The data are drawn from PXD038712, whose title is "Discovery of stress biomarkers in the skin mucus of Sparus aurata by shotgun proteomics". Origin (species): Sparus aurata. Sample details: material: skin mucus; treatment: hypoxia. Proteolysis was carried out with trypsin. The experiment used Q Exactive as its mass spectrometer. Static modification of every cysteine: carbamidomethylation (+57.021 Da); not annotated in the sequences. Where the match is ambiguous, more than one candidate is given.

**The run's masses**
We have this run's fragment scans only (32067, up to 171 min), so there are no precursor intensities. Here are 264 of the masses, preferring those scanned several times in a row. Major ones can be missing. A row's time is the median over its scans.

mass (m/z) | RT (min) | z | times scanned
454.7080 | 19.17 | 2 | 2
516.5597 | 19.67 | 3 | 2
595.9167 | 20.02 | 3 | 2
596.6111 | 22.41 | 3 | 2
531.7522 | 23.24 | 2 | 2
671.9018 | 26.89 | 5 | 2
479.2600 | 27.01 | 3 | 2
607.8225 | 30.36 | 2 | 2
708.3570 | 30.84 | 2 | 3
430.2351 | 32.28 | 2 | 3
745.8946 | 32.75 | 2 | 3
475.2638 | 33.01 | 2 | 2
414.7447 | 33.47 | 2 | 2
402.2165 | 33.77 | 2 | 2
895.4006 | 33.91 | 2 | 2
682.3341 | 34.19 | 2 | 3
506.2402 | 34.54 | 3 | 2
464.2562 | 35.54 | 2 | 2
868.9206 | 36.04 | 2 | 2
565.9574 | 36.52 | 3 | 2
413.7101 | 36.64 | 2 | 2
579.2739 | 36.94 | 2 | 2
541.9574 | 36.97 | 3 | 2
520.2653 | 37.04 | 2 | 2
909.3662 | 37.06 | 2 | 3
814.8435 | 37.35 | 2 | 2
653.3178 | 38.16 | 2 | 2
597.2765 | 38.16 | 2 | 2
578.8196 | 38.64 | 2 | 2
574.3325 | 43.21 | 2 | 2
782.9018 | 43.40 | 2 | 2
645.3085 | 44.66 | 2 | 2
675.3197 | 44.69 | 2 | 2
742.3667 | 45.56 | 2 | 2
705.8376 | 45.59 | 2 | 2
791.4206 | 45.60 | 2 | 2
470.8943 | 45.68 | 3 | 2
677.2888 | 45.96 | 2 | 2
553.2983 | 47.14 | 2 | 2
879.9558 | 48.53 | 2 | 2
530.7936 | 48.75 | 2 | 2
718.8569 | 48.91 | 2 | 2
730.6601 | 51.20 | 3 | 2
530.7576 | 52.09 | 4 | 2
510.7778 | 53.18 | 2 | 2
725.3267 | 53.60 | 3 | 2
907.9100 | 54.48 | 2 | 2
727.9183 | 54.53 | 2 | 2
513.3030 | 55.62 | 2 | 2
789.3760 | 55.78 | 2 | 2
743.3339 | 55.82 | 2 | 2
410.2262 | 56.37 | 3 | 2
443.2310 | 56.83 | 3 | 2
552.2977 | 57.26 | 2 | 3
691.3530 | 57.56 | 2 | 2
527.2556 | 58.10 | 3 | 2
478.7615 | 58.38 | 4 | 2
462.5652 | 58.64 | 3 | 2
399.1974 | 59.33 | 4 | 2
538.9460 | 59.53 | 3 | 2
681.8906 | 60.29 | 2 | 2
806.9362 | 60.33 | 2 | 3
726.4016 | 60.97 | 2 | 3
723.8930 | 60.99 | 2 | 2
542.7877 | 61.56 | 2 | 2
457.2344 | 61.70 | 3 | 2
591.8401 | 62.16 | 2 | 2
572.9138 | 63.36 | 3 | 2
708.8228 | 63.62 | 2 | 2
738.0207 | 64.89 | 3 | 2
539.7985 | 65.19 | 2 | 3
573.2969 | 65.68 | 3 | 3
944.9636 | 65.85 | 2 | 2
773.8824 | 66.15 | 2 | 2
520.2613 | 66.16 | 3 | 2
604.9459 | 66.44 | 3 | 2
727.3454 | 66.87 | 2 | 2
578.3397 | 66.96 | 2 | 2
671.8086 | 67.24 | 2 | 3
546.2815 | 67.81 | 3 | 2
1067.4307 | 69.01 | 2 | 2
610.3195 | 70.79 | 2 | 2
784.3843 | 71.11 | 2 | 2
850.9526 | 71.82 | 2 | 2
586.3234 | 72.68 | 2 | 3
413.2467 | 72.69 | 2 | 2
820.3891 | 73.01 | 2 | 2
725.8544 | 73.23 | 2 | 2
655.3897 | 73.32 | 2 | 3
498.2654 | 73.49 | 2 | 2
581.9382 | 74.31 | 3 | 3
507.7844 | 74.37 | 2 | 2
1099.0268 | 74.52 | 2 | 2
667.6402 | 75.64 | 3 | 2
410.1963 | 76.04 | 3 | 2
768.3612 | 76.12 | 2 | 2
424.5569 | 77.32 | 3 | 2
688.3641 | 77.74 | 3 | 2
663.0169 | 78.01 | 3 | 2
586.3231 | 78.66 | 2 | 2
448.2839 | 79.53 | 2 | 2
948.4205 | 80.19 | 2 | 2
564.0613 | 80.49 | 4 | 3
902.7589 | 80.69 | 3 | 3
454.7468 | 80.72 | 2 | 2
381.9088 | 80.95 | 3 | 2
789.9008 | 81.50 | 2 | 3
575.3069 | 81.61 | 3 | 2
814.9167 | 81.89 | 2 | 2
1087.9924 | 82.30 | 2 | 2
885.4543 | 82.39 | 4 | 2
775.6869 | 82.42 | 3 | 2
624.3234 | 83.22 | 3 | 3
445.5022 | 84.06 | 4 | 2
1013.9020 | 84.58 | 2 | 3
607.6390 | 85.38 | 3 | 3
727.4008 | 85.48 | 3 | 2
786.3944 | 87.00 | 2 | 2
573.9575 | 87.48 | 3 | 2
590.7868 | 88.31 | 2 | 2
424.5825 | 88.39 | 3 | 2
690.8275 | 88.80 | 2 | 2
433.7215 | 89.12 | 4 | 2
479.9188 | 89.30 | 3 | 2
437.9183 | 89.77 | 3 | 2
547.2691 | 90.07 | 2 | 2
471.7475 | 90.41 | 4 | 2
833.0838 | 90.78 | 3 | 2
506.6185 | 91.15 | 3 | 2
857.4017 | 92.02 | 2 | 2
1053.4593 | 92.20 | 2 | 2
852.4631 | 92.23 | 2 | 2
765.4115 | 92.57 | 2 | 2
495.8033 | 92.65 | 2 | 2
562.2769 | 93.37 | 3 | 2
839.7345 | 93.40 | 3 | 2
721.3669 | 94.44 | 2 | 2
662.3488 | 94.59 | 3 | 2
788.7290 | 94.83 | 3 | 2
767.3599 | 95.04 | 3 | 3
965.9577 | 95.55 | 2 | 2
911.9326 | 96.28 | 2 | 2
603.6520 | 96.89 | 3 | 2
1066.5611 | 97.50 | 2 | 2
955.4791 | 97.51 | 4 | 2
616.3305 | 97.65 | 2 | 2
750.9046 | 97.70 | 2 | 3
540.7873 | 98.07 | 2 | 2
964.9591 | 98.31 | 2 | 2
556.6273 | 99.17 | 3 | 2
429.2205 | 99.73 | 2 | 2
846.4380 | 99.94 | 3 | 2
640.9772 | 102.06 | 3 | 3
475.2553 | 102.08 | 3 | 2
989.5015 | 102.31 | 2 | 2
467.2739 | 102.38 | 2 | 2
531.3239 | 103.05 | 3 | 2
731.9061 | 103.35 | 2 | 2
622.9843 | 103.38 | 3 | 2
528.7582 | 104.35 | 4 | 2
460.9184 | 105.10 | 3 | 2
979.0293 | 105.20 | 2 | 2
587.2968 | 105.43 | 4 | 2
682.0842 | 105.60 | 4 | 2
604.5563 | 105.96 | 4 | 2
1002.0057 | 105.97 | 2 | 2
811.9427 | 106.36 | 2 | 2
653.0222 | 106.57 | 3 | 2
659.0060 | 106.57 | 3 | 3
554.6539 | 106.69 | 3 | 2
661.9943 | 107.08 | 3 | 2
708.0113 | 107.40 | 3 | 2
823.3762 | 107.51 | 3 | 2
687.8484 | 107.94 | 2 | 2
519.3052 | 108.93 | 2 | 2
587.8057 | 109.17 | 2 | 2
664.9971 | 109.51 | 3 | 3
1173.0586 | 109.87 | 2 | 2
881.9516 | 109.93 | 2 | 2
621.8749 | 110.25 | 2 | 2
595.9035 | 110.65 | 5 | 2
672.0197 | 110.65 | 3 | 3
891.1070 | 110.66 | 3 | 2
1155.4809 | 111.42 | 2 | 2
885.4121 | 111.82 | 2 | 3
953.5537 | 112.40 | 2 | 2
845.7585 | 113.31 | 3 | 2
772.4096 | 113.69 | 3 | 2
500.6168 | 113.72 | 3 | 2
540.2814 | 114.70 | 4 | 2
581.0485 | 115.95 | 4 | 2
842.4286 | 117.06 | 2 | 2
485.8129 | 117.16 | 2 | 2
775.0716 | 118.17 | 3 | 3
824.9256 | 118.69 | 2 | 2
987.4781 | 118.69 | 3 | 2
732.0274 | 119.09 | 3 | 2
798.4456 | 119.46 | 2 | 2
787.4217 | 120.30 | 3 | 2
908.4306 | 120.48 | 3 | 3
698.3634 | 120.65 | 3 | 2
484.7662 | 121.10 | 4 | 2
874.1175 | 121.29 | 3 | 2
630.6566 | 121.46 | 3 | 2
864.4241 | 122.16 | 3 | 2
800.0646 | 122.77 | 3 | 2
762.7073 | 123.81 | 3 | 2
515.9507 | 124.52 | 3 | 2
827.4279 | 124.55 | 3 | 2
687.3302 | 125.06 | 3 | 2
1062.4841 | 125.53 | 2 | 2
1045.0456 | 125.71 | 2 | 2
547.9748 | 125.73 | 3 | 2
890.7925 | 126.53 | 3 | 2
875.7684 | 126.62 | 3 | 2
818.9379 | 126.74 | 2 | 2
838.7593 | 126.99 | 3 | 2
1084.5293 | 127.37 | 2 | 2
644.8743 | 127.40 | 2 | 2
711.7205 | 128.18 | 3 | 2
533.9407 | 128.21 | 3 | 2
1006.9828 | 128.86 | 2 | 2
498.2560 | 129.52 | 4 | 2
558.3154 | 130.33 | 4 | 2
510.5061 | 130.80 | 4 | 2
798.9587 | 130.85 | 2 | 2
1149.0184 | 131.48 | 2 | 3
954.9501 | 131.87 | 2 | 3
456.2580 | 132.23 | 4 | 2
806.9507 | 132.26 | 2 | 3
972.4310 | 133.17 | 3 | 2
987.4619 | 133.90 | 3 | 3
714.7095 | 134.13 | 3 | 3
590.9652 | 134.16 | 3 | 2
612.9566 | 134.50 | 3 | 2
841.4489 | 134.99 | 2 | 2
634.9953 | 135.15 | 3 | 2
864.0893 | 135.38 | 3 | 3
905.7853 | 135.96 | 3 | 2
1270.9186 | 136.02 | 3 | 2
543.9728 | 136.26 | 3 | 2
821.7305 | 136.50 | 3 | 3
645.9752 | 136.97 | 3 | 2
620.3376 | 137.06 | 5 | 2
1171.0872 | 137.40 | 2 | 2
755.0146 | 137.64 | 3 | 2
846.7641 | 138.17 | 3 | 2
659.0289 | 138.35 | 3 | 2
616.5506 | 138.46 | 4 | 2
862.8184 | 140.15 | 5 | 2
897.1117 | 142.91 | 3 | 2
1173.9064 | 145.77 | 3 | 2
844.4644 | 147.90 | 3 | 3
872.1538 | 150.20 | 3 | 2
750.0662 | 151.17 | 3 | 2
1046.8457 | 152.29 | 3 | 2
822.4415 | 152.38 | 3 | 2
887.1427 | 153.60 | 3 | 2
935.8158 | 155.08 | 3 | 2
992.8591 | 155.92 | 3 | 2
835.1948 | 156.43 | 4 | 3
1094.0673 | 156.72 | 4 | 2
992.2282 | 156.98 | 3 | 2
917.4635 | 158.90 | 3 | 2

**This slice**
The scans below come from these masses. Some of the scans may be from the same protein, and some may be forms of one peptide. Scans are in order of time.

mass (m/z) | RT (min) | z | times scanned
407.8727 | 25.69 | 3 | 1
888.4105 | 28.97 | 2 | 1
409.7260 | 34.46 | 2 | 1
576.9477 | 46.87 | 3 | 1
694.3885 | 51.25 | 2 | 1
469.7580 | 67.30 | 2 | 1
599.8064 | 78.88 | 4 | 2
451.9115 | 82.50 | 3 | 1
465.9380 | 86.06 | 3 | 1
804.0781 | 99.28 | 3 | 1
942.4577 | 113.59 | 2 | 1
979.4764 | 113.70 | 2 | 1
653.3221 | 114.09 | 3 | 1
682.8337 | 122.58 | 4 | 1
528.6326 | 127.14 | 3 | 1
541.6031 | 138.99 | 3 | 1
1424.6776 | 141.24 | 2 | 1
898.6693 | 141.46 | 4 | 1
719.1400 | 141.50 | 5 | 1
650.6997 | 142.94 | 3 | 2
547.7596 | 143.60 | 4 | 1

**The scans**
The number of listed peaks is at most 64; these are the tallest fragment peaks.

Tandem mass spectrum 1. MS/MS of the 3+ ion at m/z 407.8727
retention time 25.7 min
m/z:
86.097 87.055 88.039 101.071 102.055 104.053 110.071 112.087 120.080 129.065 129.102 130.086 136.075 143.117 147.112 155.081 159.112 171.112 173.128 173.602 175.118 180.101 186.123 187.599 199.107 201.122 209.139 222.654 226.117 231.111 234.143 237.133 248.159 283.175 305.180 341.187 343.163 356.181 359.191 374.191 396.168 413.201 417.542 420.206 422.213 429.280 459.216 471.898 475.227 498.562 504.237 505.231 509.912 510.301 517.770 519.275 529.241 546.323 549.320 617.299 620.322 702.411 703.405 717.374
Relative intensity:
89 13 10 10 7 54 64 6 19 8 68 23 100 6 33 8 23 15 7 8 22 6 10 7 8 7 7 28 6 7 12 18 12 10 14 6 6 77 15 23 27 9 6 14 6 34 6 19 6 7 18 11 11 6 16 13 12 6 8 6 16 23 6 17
Candidate sequences:
* HVHMPTVDASK, high
Annotation: 88.04 [imm. D] | 104.05 [imm. M] | 110.07 [imm. H] | 129.10 [y1-H2O] | 130.09 [y1-NH3] | 147.11 [y1] | 187.60 [b3++] | 209.14 [a2] | 234.14 [y2] | 237.13 [b2] | 305.18 [y3] | 343.16 [b6-H2O++] | 356.18 [b3-H2O] | 359.19 [y7++] | 374.19 [b3] | 413.20 [internal-PTVD] | 420.21 [y4] | 459.22 [b8++] | 505.23 [b4] | 519.28 [y5] | 529.24 [b10-H2O++] | 620.32 [y6] | 717.37 [y7]

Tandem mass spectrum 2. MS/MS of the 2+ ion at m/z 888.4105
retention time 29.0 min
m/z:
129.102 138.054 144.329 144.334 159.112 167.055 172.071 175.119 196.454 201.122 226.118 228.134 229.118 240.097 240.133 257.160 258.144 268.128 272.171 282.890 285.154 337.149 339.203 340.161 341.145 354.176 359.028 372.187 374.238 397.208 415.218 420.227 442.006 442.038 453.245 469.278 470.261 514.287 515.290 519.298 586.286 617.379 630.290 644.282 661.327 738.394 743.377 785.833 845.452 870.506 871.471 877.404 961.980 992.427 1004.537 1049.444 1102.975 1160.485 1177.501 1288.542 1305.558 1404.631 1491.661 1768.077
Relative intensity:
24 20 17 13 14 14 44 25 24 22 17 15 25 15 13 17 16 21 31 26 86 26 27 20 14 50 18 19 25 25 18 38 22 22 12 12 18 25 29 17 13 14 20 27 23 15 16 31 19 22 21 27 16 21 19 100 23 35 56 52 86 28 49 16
Candidate sequences:
* NGLSVQQGDSESNSTPR, high
Annotation: 172.07 [b2] | 175.12 [y1] | 201.12 [internal-LS] | 228.13 [internal-VQ] | 240.13 [internal-GLS-H2O] | 257.16 [a3] | 258.14 [internal-GLS] | 268.13 [b3-NH3] | 272.17 [y2] | 285.15 [b3] | 354.18 [b4-H2O] | 372.19 [b4] | 453.25 [b5-H2O] | 644.28 [y12-H2O++] | 661.33 [y6] | 877.40 [y8] | 992.43 [y9] | 1049.44 [y10] | 1160.49 [y11-NH3] | 1177.50 [y11] | 1288.54 [y12-NH3] | 1305.56 [y12] | 1404.63 [y13] | 1491.66 [y14]

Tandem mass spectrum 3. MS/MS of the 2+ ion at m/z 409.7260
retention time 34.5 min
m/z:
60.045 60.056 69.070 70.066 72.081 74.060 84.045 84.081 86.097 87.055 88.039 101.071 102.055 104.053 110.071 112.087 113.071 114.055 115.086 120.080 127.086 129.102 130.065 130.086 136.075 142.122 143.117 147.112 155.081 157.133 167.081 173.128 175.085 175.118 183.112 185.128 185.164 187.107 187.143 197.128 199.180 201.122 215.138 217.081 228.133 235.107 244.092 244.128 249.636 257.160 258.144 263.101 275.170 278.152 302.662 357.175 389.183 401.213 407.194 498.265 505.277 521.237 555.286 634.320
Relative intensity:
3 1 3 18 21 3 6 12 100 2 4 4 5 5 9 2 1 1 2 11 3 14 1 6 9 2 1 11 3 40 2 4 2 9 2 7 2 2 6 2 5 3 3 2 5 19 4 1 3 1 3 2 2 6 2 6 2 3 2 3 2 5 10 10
Candidate sequences:
* AIINEMK, fairly high
Annotation: 84.05 [imm. E-H2O] | 84.08 [imm. K-NH3] | 86.10 [imm. L/I] | 87.06 [imm. N] | 102.06 [imm. E] | 104.05 [imm. M] | 129.10 [y1-H2O] | 130.09 [y1-NH3] | 147.11 [y1] | 157.13 [a2] | 185.13 [b2] | 228.13 [internal-IN] | 244.09 [internal-NE] | 278.15 [y2] | 357.18 [internal-INE] | 389.18 [y3-H2O] | 401.21 [precursor-NH3++] | 407.19 [y3] | 521.24 [y4] | 634.32 [y5]

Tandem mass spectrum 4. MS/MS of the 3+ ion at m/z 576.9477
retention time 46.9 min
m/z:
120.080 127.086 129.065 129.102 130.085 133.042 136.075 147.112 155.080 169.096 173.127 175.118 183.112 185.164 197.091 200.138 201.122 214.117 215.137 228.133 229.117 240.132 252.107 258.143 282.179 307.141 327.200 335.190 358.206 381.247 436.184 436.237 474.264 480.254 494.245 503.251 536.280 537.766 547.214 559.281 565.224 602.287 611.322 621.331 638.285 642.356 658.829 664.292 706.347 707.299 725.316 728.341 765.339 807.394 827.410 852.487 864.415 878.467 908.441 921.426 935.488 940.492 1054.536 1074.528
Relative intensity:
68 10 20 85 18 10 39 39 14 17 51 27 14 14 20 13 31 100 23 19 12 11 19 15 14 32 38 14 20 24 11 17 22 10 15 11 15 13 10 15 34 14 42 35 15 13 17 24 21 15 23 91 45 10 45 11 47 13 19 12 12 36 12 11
Candidate sequences:
* VRDTSFTGVTVEECK at M+1, high
Annotation: 120.08 [b2-NH3++] | 129.10 [y1-H2O] | 130.09 [y1-NH3] | 133.04 [imm. C(cam)] | 147.11 [y1] | 240.13 [internal-TGV-H2O] | 258.14 [internal-TGV] | 307.14 [y2] | 436.18 [y3] | 547.21 [y4-H2O] | 559.28 [b5] | 565.22 [y4] | 664.29 [y5] | 706.35 [b6] | 765.34 [y6] | 807.39 [b7] | 864.42 [b8] | 921.43 [y8]

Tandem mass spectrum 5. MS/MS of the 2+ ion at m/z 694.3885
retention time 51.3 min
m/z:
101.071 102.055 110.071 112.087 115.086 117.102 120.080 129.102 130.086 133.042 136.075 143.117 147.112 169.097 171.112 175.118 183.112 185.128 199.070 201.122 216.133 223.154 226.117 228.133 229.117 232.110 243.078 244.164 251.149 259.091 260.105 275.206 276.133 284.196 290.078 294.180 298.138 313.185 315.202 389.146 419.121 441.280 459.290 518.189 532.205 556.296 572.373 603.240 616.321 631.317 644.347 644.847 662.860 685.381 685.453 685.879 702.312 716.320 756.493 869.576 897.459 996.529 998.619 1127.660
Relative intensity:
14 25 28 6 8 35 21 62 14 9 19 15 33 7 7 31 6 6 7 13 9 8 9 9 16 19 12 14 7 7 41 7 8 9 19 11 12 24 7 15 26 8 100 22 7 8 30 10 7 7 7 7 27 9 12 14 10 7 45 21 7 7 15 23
Candidate sequences: not identified

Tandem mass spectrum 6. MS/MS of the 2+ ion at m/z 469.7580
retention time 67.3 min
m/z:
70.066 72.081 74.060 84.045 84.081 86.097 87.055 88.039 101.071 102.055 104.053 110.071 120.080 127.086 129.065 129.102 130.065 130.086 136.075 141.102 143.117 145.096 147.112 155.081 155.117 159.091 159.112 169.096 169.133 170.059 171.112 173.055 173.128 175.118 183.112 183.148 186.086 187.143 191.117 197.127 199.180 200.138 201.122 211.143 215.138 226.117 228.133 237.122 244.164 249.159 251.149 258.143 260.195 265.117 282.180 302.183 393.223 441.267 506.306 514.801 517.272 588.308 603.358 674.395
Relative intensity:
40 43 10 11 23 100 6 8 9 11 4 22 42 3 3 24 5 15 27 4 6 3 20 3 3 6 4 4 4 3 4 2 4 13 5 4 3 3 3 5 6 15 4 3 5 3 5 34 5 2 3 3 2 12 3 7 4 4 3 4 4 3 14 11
Candidate sequences:
* TYAPIAFR, fairly high
* TYAPLAFR, very low
Annotation for the first candidate: 70.07 [imm. P] | 74.06 [a1] | 86.10 [imm. L/I] | 120.08 [imm. F] | 136.08 [imm. Y] | 141.10 [internal-AP-CO] | 169.10 [internal-AP] | 175.12 [y1] | 183.15 [internal-PI-CO] | 211.14 [internal-PI] | 237.12 [a2] | 265.12 [b2] | 282.18 [internal-API] | 302.18 [y5++] | 393.22 [y3] | 506.31 [y4] | 603.36 [y5] | 674.40 [y6]

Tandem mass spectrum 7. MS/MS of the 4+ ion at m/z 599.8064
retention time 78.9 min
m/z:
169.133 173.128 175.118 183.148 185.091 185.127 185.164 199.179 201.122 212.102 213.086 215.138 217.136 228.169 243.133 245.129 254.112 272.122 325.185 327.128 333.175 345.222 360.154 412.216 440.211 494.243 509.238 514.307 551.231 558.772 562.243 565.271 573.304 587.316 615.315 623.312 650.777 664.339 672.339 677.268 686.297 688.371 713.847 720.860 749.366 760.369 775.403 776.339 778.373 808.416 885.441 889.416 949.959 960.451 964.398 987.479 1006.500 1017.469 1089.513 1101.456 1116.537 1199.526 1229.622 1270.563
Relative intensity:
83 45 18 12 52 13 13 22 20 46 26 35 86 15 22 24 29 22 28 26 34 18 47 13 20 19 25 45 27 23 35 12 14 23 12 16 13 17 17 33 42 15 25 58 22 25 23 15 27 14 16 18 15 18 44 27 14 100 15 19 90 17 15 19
Candidate sequences:
* SPSILETLTHTQTPDSSSPNRK, high
Annotation: 185.09 [b2] | 254.11 [b3-H2O] | 272.12 [b3] | 494.24 [y9++] | 514.31 [y4] | 688.37 [y6] | 775.40 [y7] | 778.37 [y14++] | 885.44 [y16++] | 949.96 [y17++] | 987.48 [y9] | 1006.50 [y18++] | 1116.54 [b21-H2O++]
Another precursor seems to contribute: IMDPNIVGAEHYDVAR, 3+, precursor 600.63. Ions: 175.12 [y1] | 245.13 [b2] | 345.22 [y3] | 360.15 [b3] | 623.31 [y5] | 760.37 [y6] | 889.42 [y7] | 960.45 [y8] | 1017.47 [y9] | 1229.62 [y11]

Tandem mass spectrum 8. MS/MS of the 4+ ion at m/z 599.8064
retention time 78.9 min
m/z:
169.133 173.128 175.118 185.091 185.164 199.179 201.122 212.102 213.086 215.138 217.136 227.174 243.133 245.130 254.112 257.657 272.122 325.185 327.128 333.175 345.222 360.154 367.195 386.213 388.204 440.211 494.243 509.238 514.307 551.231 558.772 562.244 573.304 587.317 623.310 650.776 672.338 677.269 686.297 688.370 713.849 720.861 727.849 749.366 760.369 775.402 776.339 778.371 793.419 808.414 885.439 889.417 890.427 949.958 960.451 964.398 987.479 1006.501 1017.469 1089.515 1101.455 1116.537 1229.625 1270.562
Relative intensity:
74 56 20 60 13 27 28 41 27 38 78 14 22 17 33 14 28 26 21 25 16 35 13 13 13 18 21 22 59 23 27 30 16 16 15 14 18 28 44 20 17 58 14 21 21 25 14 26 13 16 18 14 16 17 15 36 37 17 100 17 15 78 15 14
Same precursor as scan 7 and at about the same time. The peaks in common include that scan's y6, y7, y9, y9++, y14++, y16++, y17++ and y18++.
Candidate sequences:
* SPSILETLTHTQTPDSSSPNRK, high
Annotation: 185.09 [b2] | 254.11 [b3-H2O] | 257.66 [y4++] | 272.12 [b3] | 367.20 [b4-H2O] | 388.20 [y7++] | 494.24 [y9++] | 514.31 [y4] | 688.37 [y6] | 727.85 [y13++] | 775.40 [y7] | 778.37 [y14++] | 885.44 [y16++] | 890.43 [y8] | 949.96 [y17++] | 987.48 [y9] | 1006.50 [y18++] | 1116.54 [b21-H2O++]
Another precursor seems to contribute: IMDPNIVGAEHYDVAR, 3+, precursor 600.63. Ions: 175.12 [y1] | 245.13 [b2] | 345.22 [y3] | 360.15 [b3] | 623.31 [y5] | 760.37 [y6] | 889.42 [y7] | 960.45 [y8] | 1017.47 [y9] | 1229.63 [y11]

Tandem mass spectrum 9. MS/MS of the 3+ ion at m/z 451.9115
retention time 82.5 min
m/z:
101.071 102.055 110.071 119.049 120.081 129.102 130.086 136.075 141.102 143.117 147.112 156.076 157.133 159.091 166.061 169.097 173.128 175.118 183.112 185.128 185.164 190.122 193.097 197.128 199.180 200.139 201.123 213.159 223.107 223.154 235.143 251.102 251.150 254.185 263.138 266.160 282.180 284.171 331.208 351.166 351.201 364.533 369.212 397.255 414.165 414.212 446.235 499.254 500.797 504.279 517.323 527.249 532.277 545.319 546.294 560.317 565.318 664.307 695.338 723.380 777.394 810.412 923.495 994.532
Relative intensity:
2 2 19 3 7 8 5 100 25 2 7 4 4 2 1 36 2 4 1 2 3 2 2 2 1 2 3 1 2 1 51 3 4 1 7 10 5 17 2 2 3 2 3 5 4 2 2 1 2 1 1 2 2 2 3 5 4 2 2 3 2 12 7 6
Candidate sequences:
* YVPAISYYIHK, high
Annotation: 110.07 [imm. H] | 129.10 [y1-H2O] | 130.09 [y1-NH3] | 136.08 [imm. Y] | 141.10 [internal-PA-CO] | 147.11 [y1] | 157.13 [internal-AI-CO] | 169.10 [internal-PA] | 173.13 [internal-IS-CO] | 183.11 [internal-IS-H2O] | 185.13 [internal-AI] | 197.13 [internal-VP] | 201.12 [internal-IS] | 223.11 [internal-SY-CO] | 223.15 [internal-IH-CO] | 235.14 [a2] | 251.10 [internal-SY] | 251.15 [internal-IH] | 263.14 [b2] | 266.16 [y2-H2O] | 282.18 [internal-PAI] | 284.17 [y2] | 364.53 [y9+++] | 369.21 [internal-PAIS] | 397.26 [y3] | 414.17 [internal-SYY] | 414.21 [internal-YIH] | 446.24 [precursor-NH3+++] | 527.25 [internal-ISYY] | 532.28 [internal-PAISY] | 546.29 [y9++] | 560.32 [y4] | 695.34 [internal-PAISYY] | 723.38 [y5] | 810.41 [y6] | 923.50 [y7] | 994.53 [y8]

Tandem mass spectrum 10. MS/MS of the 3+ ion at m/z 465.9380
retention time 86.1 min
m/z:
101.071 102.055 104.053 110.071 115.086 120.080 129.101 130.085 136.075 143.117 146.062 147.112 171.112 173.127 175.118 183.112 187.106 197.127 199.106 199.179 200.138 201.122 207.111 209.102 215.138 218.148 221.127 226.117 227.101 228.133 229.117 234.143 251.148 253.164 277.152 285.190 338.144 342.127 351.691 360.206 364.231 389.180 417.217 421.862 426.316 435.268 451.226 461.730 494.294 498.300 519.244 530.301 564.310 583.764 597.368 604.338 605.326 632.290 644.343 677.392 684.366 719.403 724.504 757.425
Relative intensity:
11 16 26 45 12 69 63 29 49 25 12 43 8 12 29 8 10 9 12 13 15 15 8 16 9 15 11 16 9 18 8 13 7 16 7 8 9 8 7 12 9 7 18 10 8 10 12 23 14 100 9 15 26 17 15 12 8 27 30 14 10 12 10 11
Candidate sequences:
* LLHAELPQYLAK, high
Annotation: 101.07 [imm. Q] | 102.06 [imm. E] | 110.07 [imm. H] | 129.10 [y1-H2O] | 130.09 [y1-NH3] | 136.08 [imm. Y] | 147.11 [y1] | 199.18 [a2] | 200.14 [y2-H2O] | 201.12 [y2-NH3] | 218.15 [y2] | 338.14 [internal-HAE] | 351.69 [y6-NH3++] | 360.21 [y6++] | 364.23 [b3] | 389.18 [internal-PQY] | 435.27 [b4] | 451.23 [internal-LHAE] | 494.29 [y4] | 564.31 [b5] | 605.33 [y5-NH3] | 677.39 [b6] | 719.40 [y6]

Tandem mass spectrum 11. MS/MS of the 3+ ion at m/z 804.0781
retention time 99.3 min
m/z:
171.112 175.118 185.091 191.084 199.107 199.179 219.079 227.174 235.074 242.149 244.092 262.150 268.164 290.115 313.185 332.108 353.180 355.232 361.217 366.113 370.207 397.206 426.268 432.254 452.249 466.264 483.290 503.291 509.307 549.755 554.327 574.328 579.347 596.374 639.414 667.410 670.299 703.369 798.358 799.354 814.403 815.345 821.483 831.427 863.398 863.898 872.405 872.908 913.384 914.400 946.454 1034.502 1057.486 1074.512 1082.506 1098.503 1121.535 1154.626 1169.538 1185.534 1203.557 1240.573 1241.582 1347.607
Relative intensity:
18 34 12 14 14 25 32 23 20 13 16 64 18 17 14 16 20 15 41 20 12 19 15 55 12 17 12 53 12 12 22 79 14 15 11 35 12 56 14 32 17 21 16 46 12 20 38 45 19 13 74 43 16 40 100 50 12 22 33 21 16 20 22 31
Candidate sequences:
* LLAQGLAPGLEGSEQDQEAAAVSR, high
Annotation: 171.11 [internal-GL] | 175.12 [y1] | 199.18 [a2] | 227.17 [b2] | 242.15 [internal-GLA] | 244.09 [internal-QD] | 262.15 [y2] | 268.16 [internal-PGL] | 313.19 [internal-LAQ] | 361.22 [y3] | 370.21 [internal-LAQG] | 397.21 [internal-PGLE] | 426.27 [b4] | 432.25 [y4] | 466.26 [b5-NH3] | 483.29 [b5] | 503.29 [y5] | 574.33 [y6] | 579.35 [b6-NH3] | 596.37 [b6] | 639.41 [a7] | 667.41 [b7] | 703.37 [y7] | 814.40 [y8-NH3] | 821.48 [b9] | 831.43 [y8] | 863.40 [y17-H2O++] | 863.90 [y17-NH3++] | 872.41 [y17++] | 872.91 [y17++ M+1] | 946.45 [y9] | 1057.49 [y10-NH3] | 1074.51 [y10] | 1185.53 [y11-H2O] | 1203.56 [y11] | 1347.61 [y13]
Another precursor seems to contribute: MSM[Oxidation]ASPSVGSMFMAR, 2+, precursor 803.35. Ions: 219.08 [b2] | 366.11 [b3] | 799.35 [y7] | 1082.51 [y10] | 1169.54 [y11] | 1240.57 [y12]

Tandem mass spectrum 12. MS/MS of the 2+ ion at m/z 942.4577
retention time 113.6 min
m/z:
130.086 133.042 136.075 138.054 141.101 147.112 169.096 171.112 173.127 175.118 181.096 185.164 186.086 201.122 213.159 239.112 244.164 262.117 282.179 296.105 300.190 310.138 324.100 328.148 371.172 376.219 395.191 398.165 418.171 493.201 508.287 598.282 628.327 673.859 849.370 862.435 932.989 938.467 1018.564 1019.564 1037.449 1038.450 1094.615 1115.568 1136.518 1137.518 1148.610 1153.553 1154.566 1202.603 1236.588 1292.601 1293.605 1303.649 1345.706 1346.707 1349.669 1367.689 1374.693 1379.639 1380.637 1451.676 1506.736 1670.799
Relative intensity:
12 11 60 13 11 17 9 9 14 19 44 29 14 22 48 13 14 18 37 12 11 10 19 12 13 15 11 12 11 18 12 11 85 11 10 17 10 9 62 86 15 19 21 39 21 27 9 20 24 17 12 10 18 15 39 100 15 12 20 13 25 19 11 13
Candidate sequences:
* FNSSVFSPGVSFPPAESK, fairly high
Annotation: 130.09 [y1-NH3] | 147.11 [y1] | 262.12 [b2] | 418.17 [b4-H2O] | 628.33 [y6] | 849.37 [b8-NH3] | 862.44 [y8] | 1115.57 [y11] | 1202.60 [y12] | 1349.67 [y13]
Another precursor seems to contribute: LSVMASGVVSTIQDHYSS, 2+, precursor 940.96. Ions: 201.12 [b2] | 300.19 [b3] | 493.20 [y4] | 1037.45 [y9] | 1136.52 [y10] | 1292.60 [y12] | 1379.64 [y13]

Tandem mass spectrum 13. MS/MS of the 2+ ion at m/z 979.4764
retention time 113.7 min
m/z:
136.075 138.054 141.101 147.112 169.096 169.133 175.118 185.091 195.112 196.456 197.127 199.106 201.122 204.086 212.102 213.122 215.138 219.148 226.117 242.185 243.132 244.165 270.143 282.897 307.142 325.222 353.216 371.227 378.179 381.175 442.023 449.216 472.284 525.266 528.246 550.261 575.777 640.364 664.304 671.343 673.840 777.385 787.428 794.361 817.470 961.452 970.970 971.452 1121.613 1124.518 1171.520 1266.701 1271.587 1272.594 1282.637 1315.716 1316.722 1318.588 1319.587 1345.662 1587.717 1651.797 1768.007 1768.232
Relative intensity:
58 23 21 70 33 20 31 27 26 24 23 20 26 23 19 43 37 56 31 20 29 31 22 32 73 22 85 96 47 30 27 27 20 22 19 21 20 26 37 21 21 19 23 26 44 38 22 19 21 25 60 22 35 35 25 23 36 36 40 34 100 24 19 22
Candidate sequences:
* KLEPTAFSCFLNTAACK, high
Annotation: 147.11 [y1] | 242.19 [b2] | 270.14 [internal-PTA] | 307.14 [y2] | 353.22 [b3-H2O] | 371.23 [b3] | 378.18 [y3] | 449.22 [y4] | 550.26 [y5] | 640.36 [b6] | 664.30 [y6] | 777.39 [y7] | 787.43 [b7] | 794.36 [y14++] | 970.97 [precursor-NH3++] | 1171.52 [y10] | 1318.59 [y11] | 1319.59 [y11 M+1] | 1587.72 [y14] | 1651.80 [b15]

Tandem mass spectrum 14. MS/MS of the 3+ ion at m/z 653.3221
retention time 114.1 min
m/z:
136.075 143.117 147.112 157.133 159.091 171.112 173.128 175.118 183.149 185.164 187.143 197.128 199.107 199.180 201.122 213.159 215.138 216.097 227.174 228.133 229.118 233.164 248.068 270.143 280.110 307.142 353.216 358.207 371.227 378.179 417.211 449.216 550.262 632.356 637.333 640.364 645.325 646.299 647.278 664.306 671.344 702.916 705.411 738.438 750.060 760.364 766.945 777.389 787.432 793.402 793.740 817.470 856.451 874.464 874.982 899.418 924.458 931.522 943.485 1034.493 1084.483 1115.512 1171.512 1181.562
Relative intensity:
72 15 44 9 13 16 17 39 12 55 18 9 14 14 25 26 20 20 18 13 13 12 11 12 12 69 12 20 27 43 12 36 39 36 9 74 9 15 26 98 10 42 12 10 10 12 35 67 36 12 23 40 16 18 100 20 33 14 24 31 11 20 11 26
Same neutral mass as scan 13, at another charge and at about the same time. Recurring here: scan 13's y1, y2, y3, y4, y5, y6, y7 and y10.
Candidate sequences:
* KLEPTAFSCFLNTAACK, high
Annotation: 147.11 [y1] | 171.11 [internal-PT-CO] | 199.11 [internal-PT] | 216.10 [internal-NT] | 228.13 [internal-LN] | 248.07 [internal-SC] | 270.14 [internal-PTA] | 307.14 [y2] | 353.22 [b3-H2O] | 371.23 [b3] | 378.18 [y3] | 417.21 [internal-PTAF] | 449.22 [y4] | 550.26 [y5] | 640.36 [b6] | 646.30 [y6-H2O] | 647.28 [y6-NH3] | 664.31 [y6] | 760.36 [y7-NH3] | 777.39 [y7] | 787.43 [b7] | 856.45 [b8-H2O] | 874.46 [b8] | 924.46 [y8] | 1034.49 [b9] | 1084.48 [y9] | 1171.51 [y10] | 1181.56 [b10]

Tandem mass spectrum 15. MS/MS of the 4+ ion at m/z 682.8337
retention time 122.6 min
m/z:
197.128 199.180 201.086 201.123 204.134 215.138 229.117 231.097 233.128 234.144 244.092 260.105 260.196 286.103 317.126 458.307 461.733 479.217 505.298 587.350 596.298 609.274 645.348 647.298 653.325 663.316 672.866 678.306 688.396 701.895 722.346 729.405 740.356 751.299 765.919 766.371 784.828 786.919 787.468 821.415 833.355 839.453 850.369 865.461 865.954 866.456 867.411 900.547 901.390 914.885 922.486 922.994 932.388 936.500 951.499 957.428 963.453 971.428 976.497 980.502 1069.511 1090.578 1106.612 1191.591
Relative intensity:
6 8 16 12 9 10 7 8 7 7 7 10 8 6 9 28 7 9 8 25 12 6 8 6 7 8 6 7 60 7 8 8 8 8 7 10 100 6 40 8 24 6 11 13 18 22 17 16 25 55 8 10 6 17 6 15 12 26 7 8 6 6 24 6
Candidate sequences:
* GYFEDRRPSANCDPYIVTEALVR, fairly high
Annotation: 201.09 [internal-EA] | 201.12 [internal-VT] | 231.10 [internal-TE] | 458.31 [y4] | 587.35 [y5] | 647.30 [b11++] | 688.40 [y6] | 751.30 [b6-NH3] | 784.83 [b13++] | 787.47 [y7] | 833.36 [b14++] | 900.55 [y8] | 914.89 [b15++] | 971.43 [b16++]

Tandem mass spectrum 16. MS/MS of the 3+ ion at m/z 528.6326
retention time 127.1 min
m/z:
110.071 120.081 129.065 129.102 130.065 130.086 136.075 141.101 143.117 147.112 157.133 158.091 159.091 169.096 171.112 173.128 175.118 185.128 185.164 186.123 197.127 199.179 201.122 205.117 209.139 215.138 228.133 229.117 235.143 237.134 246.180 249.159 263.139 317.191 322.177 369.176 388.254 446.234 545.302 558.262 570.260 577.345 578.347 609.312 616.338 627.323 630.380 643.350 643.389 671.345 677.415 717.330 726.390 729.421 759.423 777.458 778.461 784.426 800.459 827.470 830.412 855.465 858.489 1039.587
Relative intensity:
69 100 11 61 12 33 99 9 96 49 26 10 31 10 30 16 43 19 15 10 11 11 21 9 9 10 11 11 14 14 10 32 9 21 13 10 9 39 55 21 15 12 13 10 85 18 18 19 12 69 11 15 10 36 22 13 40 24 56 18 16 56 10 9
Candidate sequences:
* TREGNLLALAVEAAR, high
Annotation: 158.09 [y1-NH3] | 175.12 [y1] | 317.19 [y3] | 446.23 [y4] | 545.30 [y5] | 558.26 [b5] | 616.34 [y6] | 643.35 [a6] | 671.35 [b6] | 729.42 [y7] | 784.43 [b7] | 800.46 [y8] | 827.47 [a8] | 855.47 [b8] | 1039.59 [b10]

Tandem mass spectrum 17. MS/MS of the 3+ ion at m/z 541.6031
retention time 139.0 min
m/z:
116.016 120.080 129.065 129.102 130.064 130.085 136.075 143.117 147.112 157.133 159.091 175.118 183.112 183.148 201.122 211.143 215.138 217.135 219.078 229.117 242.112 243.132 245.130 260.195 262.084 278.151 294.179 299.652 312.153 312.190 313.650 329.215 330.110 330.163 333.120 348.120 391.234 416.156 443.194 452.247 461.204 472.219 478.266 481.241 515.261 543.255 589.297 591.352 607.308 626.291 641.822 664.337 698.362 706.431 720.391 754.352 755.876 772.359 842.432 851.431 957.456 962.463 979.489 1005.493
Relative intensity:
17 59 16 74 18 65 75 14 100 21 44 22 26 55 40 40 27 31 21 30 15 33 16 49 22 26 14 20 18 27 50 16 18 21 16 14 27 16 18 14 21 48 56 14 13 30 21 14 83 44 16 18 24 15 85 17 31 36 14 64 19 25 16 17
Candidate sequences: no confident match

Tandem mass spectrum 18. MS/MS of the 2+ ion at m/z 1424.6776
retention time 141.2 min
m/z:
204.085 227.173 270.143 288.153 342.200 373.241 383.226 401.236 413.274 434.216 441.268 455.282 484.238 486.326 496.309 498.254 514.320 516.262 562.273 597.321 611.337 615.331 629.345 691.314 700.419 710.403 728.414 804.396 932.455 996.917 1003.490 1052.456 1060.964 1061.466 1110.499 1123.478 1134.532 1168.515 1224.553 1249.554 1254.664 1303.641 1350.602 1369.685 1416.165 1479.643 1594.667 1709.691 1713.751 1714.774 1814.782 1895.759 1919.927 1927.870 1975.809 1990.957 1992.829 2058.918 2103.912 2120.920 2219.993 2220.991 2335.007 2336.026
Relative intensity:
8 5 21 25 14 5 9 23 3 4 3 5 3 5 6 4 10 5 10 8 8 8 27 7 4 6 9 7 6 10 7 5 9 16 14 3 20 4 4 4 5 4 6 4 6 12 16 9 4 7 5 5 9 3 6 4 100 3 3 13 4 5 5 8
Candidate sequences:
* SSILLDVKPWDDETDMAQLEQCVR, high
Annotation: 227.17 [internal-IL] | 270.14 [b3-H2O] | 288.15 [b3] | 342.20 [internal-LLD] | 373.24 [a4] | 383.23 [b4-H2O] | 401.24 [b4] | 434.22 [y3] | 441.27 [internal-LLDV] | 455.28 [internal-ILLD] | 486.33 [a5] | 496.31 [b5-H2O] | 514.32 [b5] | 562.27 [y4] | 611.34 [b6-H2O] | 629.35 [b6] | 691.31 [y5] | 700.42 [a7] | 710.40 [b7-H2O] | 728.41 [b7] | 804.40 [y6] | 932.46 [y7] | 996.92 [y16++] | 1003.49 [y8] | 1052.46 [y17-NH3++] | 1060.96 [y17++] | 1061.47 [y17++ M+1] | 1110.50 [y18++] | 1134.53 [y9] | 1224.55 [y20++] | 1249.55 [y10] | 1254.66 [b11] | 1350.60 [y11] | 1369.69 [b12] | 1416.17 [precursor-NH3++] | 1479.64 [y12] | 1594.67 [y13] | 1709.69 [y14] | 1895.76 [y15] | 1975.81 [y16-NH3] | 1992.83 [y16] | 2103.91 [y17-NH3] | 2120.92 [y17] | 2219.99 [y18] | 2220.99 [y18 M+1] | 2335.01 [y19] | 2336.03 [y19 M+1]

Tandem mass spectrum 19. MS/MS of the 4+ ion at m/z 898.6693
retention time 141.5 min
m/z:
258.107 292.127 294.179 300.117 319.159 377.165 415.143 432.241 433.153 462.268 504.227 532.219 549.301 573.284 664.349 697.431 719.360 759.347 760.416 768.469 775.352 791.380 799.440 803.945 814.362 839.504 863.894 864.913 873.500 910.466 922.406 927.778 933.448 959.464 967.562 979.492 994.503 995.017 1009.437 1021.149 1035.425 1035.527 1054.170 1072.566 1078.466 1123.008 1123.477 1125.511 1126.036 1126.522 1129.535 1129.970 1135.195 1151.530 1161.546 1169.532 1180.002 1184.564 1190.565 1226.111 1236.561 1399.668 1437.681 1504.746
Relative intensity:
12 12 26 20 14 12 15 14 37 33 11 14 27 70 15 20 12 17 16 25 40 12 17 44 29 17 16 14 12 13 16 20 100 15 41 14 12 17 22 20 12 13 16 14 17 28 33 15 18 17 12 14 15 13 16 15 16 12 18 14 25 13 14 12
Candidate sequences:
* STEDVFDPRPAQSSSVCHSFADVLCHISPAFK, fairly high
Annotation: 294.18 [y2] | 300.12 [b3-H2O] | 415.14 [b4-H2O] | 433.15 [b4] | 462.27 [y4] | 504.23 [a5] | 532.22 [b5] | 549.30 [y5] | 759.35 [b14++] | 799.44 [y7] | 864.91 [y15++] | 933.45 [y25+++] | 959.46 [y8] | 1035.43 [b19-H2O++] | 1072.57 [y9] | 1126.52 [b10-H2O] | 1135.20 [y30+++] | 1399.67 [y25++] | 1504.75 [y13]

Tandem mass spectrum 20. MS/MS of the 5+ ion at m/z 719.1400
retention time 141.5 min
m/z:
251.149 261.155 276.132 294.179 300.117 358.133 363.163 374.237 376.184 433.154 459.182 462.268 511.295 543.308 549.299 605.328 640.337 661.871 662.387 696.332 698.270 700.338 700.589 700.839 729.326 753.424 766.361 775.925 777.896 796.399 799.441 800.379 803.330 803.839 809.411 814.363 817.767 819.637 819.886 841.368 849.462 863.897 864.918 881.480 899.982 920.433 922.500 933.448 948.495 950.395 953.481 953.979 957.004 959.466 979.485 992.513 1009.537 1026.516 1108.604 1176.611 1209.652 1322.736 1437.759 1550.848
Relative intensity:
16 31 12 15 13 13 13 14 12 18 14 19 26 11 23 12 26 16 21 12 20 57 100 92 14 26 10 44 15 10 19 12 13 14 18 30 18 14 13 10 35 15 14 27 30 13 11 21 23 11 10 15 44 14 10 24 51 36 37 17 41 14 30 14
The same neutral mass as scan 19, in a different charge state and at about the same time. Shared peaks include that scan's b4, y2, y4, y5, y7, y8, y15++ and y25+++.
Candidate sequences:
* STEDVFDPRPAQSSSVCHSFADVLCHISPAFK, fairly high
Annotation: 294.18 [y2] | 300.12 [b3-H2O] | 433.15 [b4] | 462.27 [y4] | 549.30 [y5] | 662.39 [y6] | 796.40 [y14++] | 799.44 [y7] | 864.92 [y15++] | 933.45 [y25+++] | 959.47 [y8]

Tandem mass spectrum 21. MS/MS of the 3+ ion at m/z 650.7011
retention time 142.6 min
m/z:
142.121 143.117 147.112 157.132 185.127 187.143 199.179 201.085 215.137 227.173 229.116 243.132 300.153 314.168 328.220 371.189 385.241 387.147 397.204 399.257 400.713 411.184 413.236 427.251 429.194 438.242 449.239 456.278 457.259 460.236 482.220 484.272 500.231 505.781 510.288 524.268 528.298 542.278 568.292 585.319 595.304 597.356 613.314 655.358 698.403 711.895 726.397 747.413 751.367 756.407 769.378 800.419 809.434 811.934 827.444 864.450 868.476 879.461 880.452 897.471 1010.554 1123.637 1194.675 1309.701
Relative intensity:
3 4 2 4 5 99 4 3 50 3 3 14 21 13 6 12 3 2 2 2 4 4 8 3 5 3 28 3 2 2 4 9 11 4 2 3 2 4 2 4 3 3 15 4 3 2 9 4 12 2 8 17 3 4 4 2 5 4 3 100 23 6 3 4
Candidate sequences: not identified

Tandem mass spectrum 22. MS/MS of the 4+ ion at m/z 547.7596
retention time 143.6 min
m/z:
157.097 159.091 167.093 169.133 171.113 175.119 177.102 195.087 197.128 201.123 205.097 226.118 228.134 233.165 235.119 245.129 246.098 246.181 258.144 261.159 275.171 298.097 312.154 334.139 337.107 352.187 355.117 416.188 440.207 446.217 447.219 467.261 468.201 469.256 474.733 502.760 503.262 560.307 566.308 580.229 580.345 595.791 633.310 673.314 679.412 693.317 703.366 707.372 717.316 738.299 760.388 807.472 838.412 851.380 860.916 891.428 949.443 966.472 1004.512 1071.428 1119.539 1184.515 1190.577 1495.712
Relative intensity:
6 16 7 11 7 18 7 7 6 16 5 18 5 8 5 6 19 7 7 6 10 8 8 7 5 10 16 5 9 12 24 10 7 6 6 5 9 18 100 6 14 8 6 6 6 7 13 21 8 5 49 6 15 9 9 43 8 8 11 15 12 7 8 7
Candidate sequences:
* LGCHPQTGFADIMGHPFFR, high
Annotation: 167.09 [internal-GH-CO] | 171.11 [b2] | 175.12 [y1] | 177.10 [internal-GF-CO] | 195.09 [internal-GH] | 205.10 [internal-GF] | 226.12 [internal-PQ] | 235.12 [internal-HP] | 245.13 [internal-PF] | 298.10 [internal-CH] | 334.14 [internal-FAD] | 352.19 [y5++] | 355.12 [internal-GCH] | 440.21 [a4] | 446.22 [y7++] | 468.20 [b4] | 469.26 [y3] | 502.76 [y8++] | 566.31 [y4] | 595.79 [y10++] | 673.31 [y17+++] | 693.32 [b6] | 703.37 [y5] | 760.39 [y6] | 851.38 [b8] | 860.92 [y15++] | 891.43 [y7] | 1004.51 [y8] | 1119.54 [y9] | 1184.52 [b11] | 1190.58 [y10] | 1495.71 [y13]

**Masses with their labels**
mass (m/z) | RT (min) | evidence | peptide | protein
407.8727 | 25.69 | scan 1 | HVHMPTVDASK | si:ch211-166a6.5
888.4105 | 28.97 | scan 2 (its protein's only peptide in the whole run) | NGLSVQQGDSESNSTPR | Ras-related protein Rab-19 (A0A671Z1N0) (rests on one peptide)
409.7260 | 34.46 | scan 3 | AIINEMK | PPID
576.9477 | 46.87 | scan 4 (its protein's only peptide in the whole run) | VRDTSFTGVTVEECK at M+1 | UQCC2 (rests on one peptide)
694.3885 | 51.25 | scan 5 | unknown | -
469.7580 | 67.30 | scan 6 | TYAPIAFR | Phosphatidylinositol-4-phosphate 5-kinase, type I, alpha, a (A0A671VZU5)
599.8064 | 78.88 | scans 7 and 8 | SPSILETLTHTQTPDSSSPNRK | si:ch211-166a6.5
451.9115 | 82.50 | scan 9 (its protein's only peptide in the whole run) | YVPAISYYIHK | CPVL (rests on one peptide)
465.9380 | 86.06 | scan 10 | LLHAELPQYLAK | TRAPPC12
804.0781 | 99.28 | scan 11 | LLAQGLAPGLEGSEQDQEAAAVSR | si:ch211-166a6.5
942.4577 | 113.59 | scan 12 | FNSSVFSPGVSFPPAESK | si:ch211-166a6.5
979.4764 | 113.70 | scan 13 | KLEPTAFSCFLNTAACK | PPID
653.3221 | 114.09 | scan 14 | KLEPTAFSCFLNTAACK | PPID
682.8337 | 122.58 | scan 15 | GYFEDRRPSANCDPYIVTEALVR | GLUL
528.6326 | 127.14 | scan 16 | TREGNLLALAVEAAR | MMUT
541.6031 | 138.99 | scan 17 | unknown | -
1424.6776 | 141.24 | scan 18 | SSILLDVKPWDDETDMAQLEQCVR | eef1da
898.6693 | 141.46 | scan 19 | STEDVFDPRPAQSSSVCHSFADVLCHISPAFK | si:ch211-166a6.5
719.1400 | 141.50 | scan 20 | STEDVFDPRPAQSSSVCHSFADVLCHISPAFK | si:ch211-166a6.5
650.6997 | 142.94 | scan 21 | unknown | -
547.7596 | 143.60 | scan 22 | LGCHPQTGFADIMGHPFFR | PRKCI

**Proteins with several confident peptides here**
- Scans 1, 7, 8, 11, 12, 19 and 20: 5 peptides of Clustered mitochondria protein homolog (si:ch211-166a6.5, A0A671VX12). These scans cover residues 143-164, 261-292, 469-492, 690-707 and 939-949 of its 1405 residues.
- Scans 3, 13 and 14: 2 peptides of Peptidyl-prolyl cis-trans isomerase D (PPID, A0A671VRQ6). These scans cover residues 267-283 and 342-348 of its 370 residues.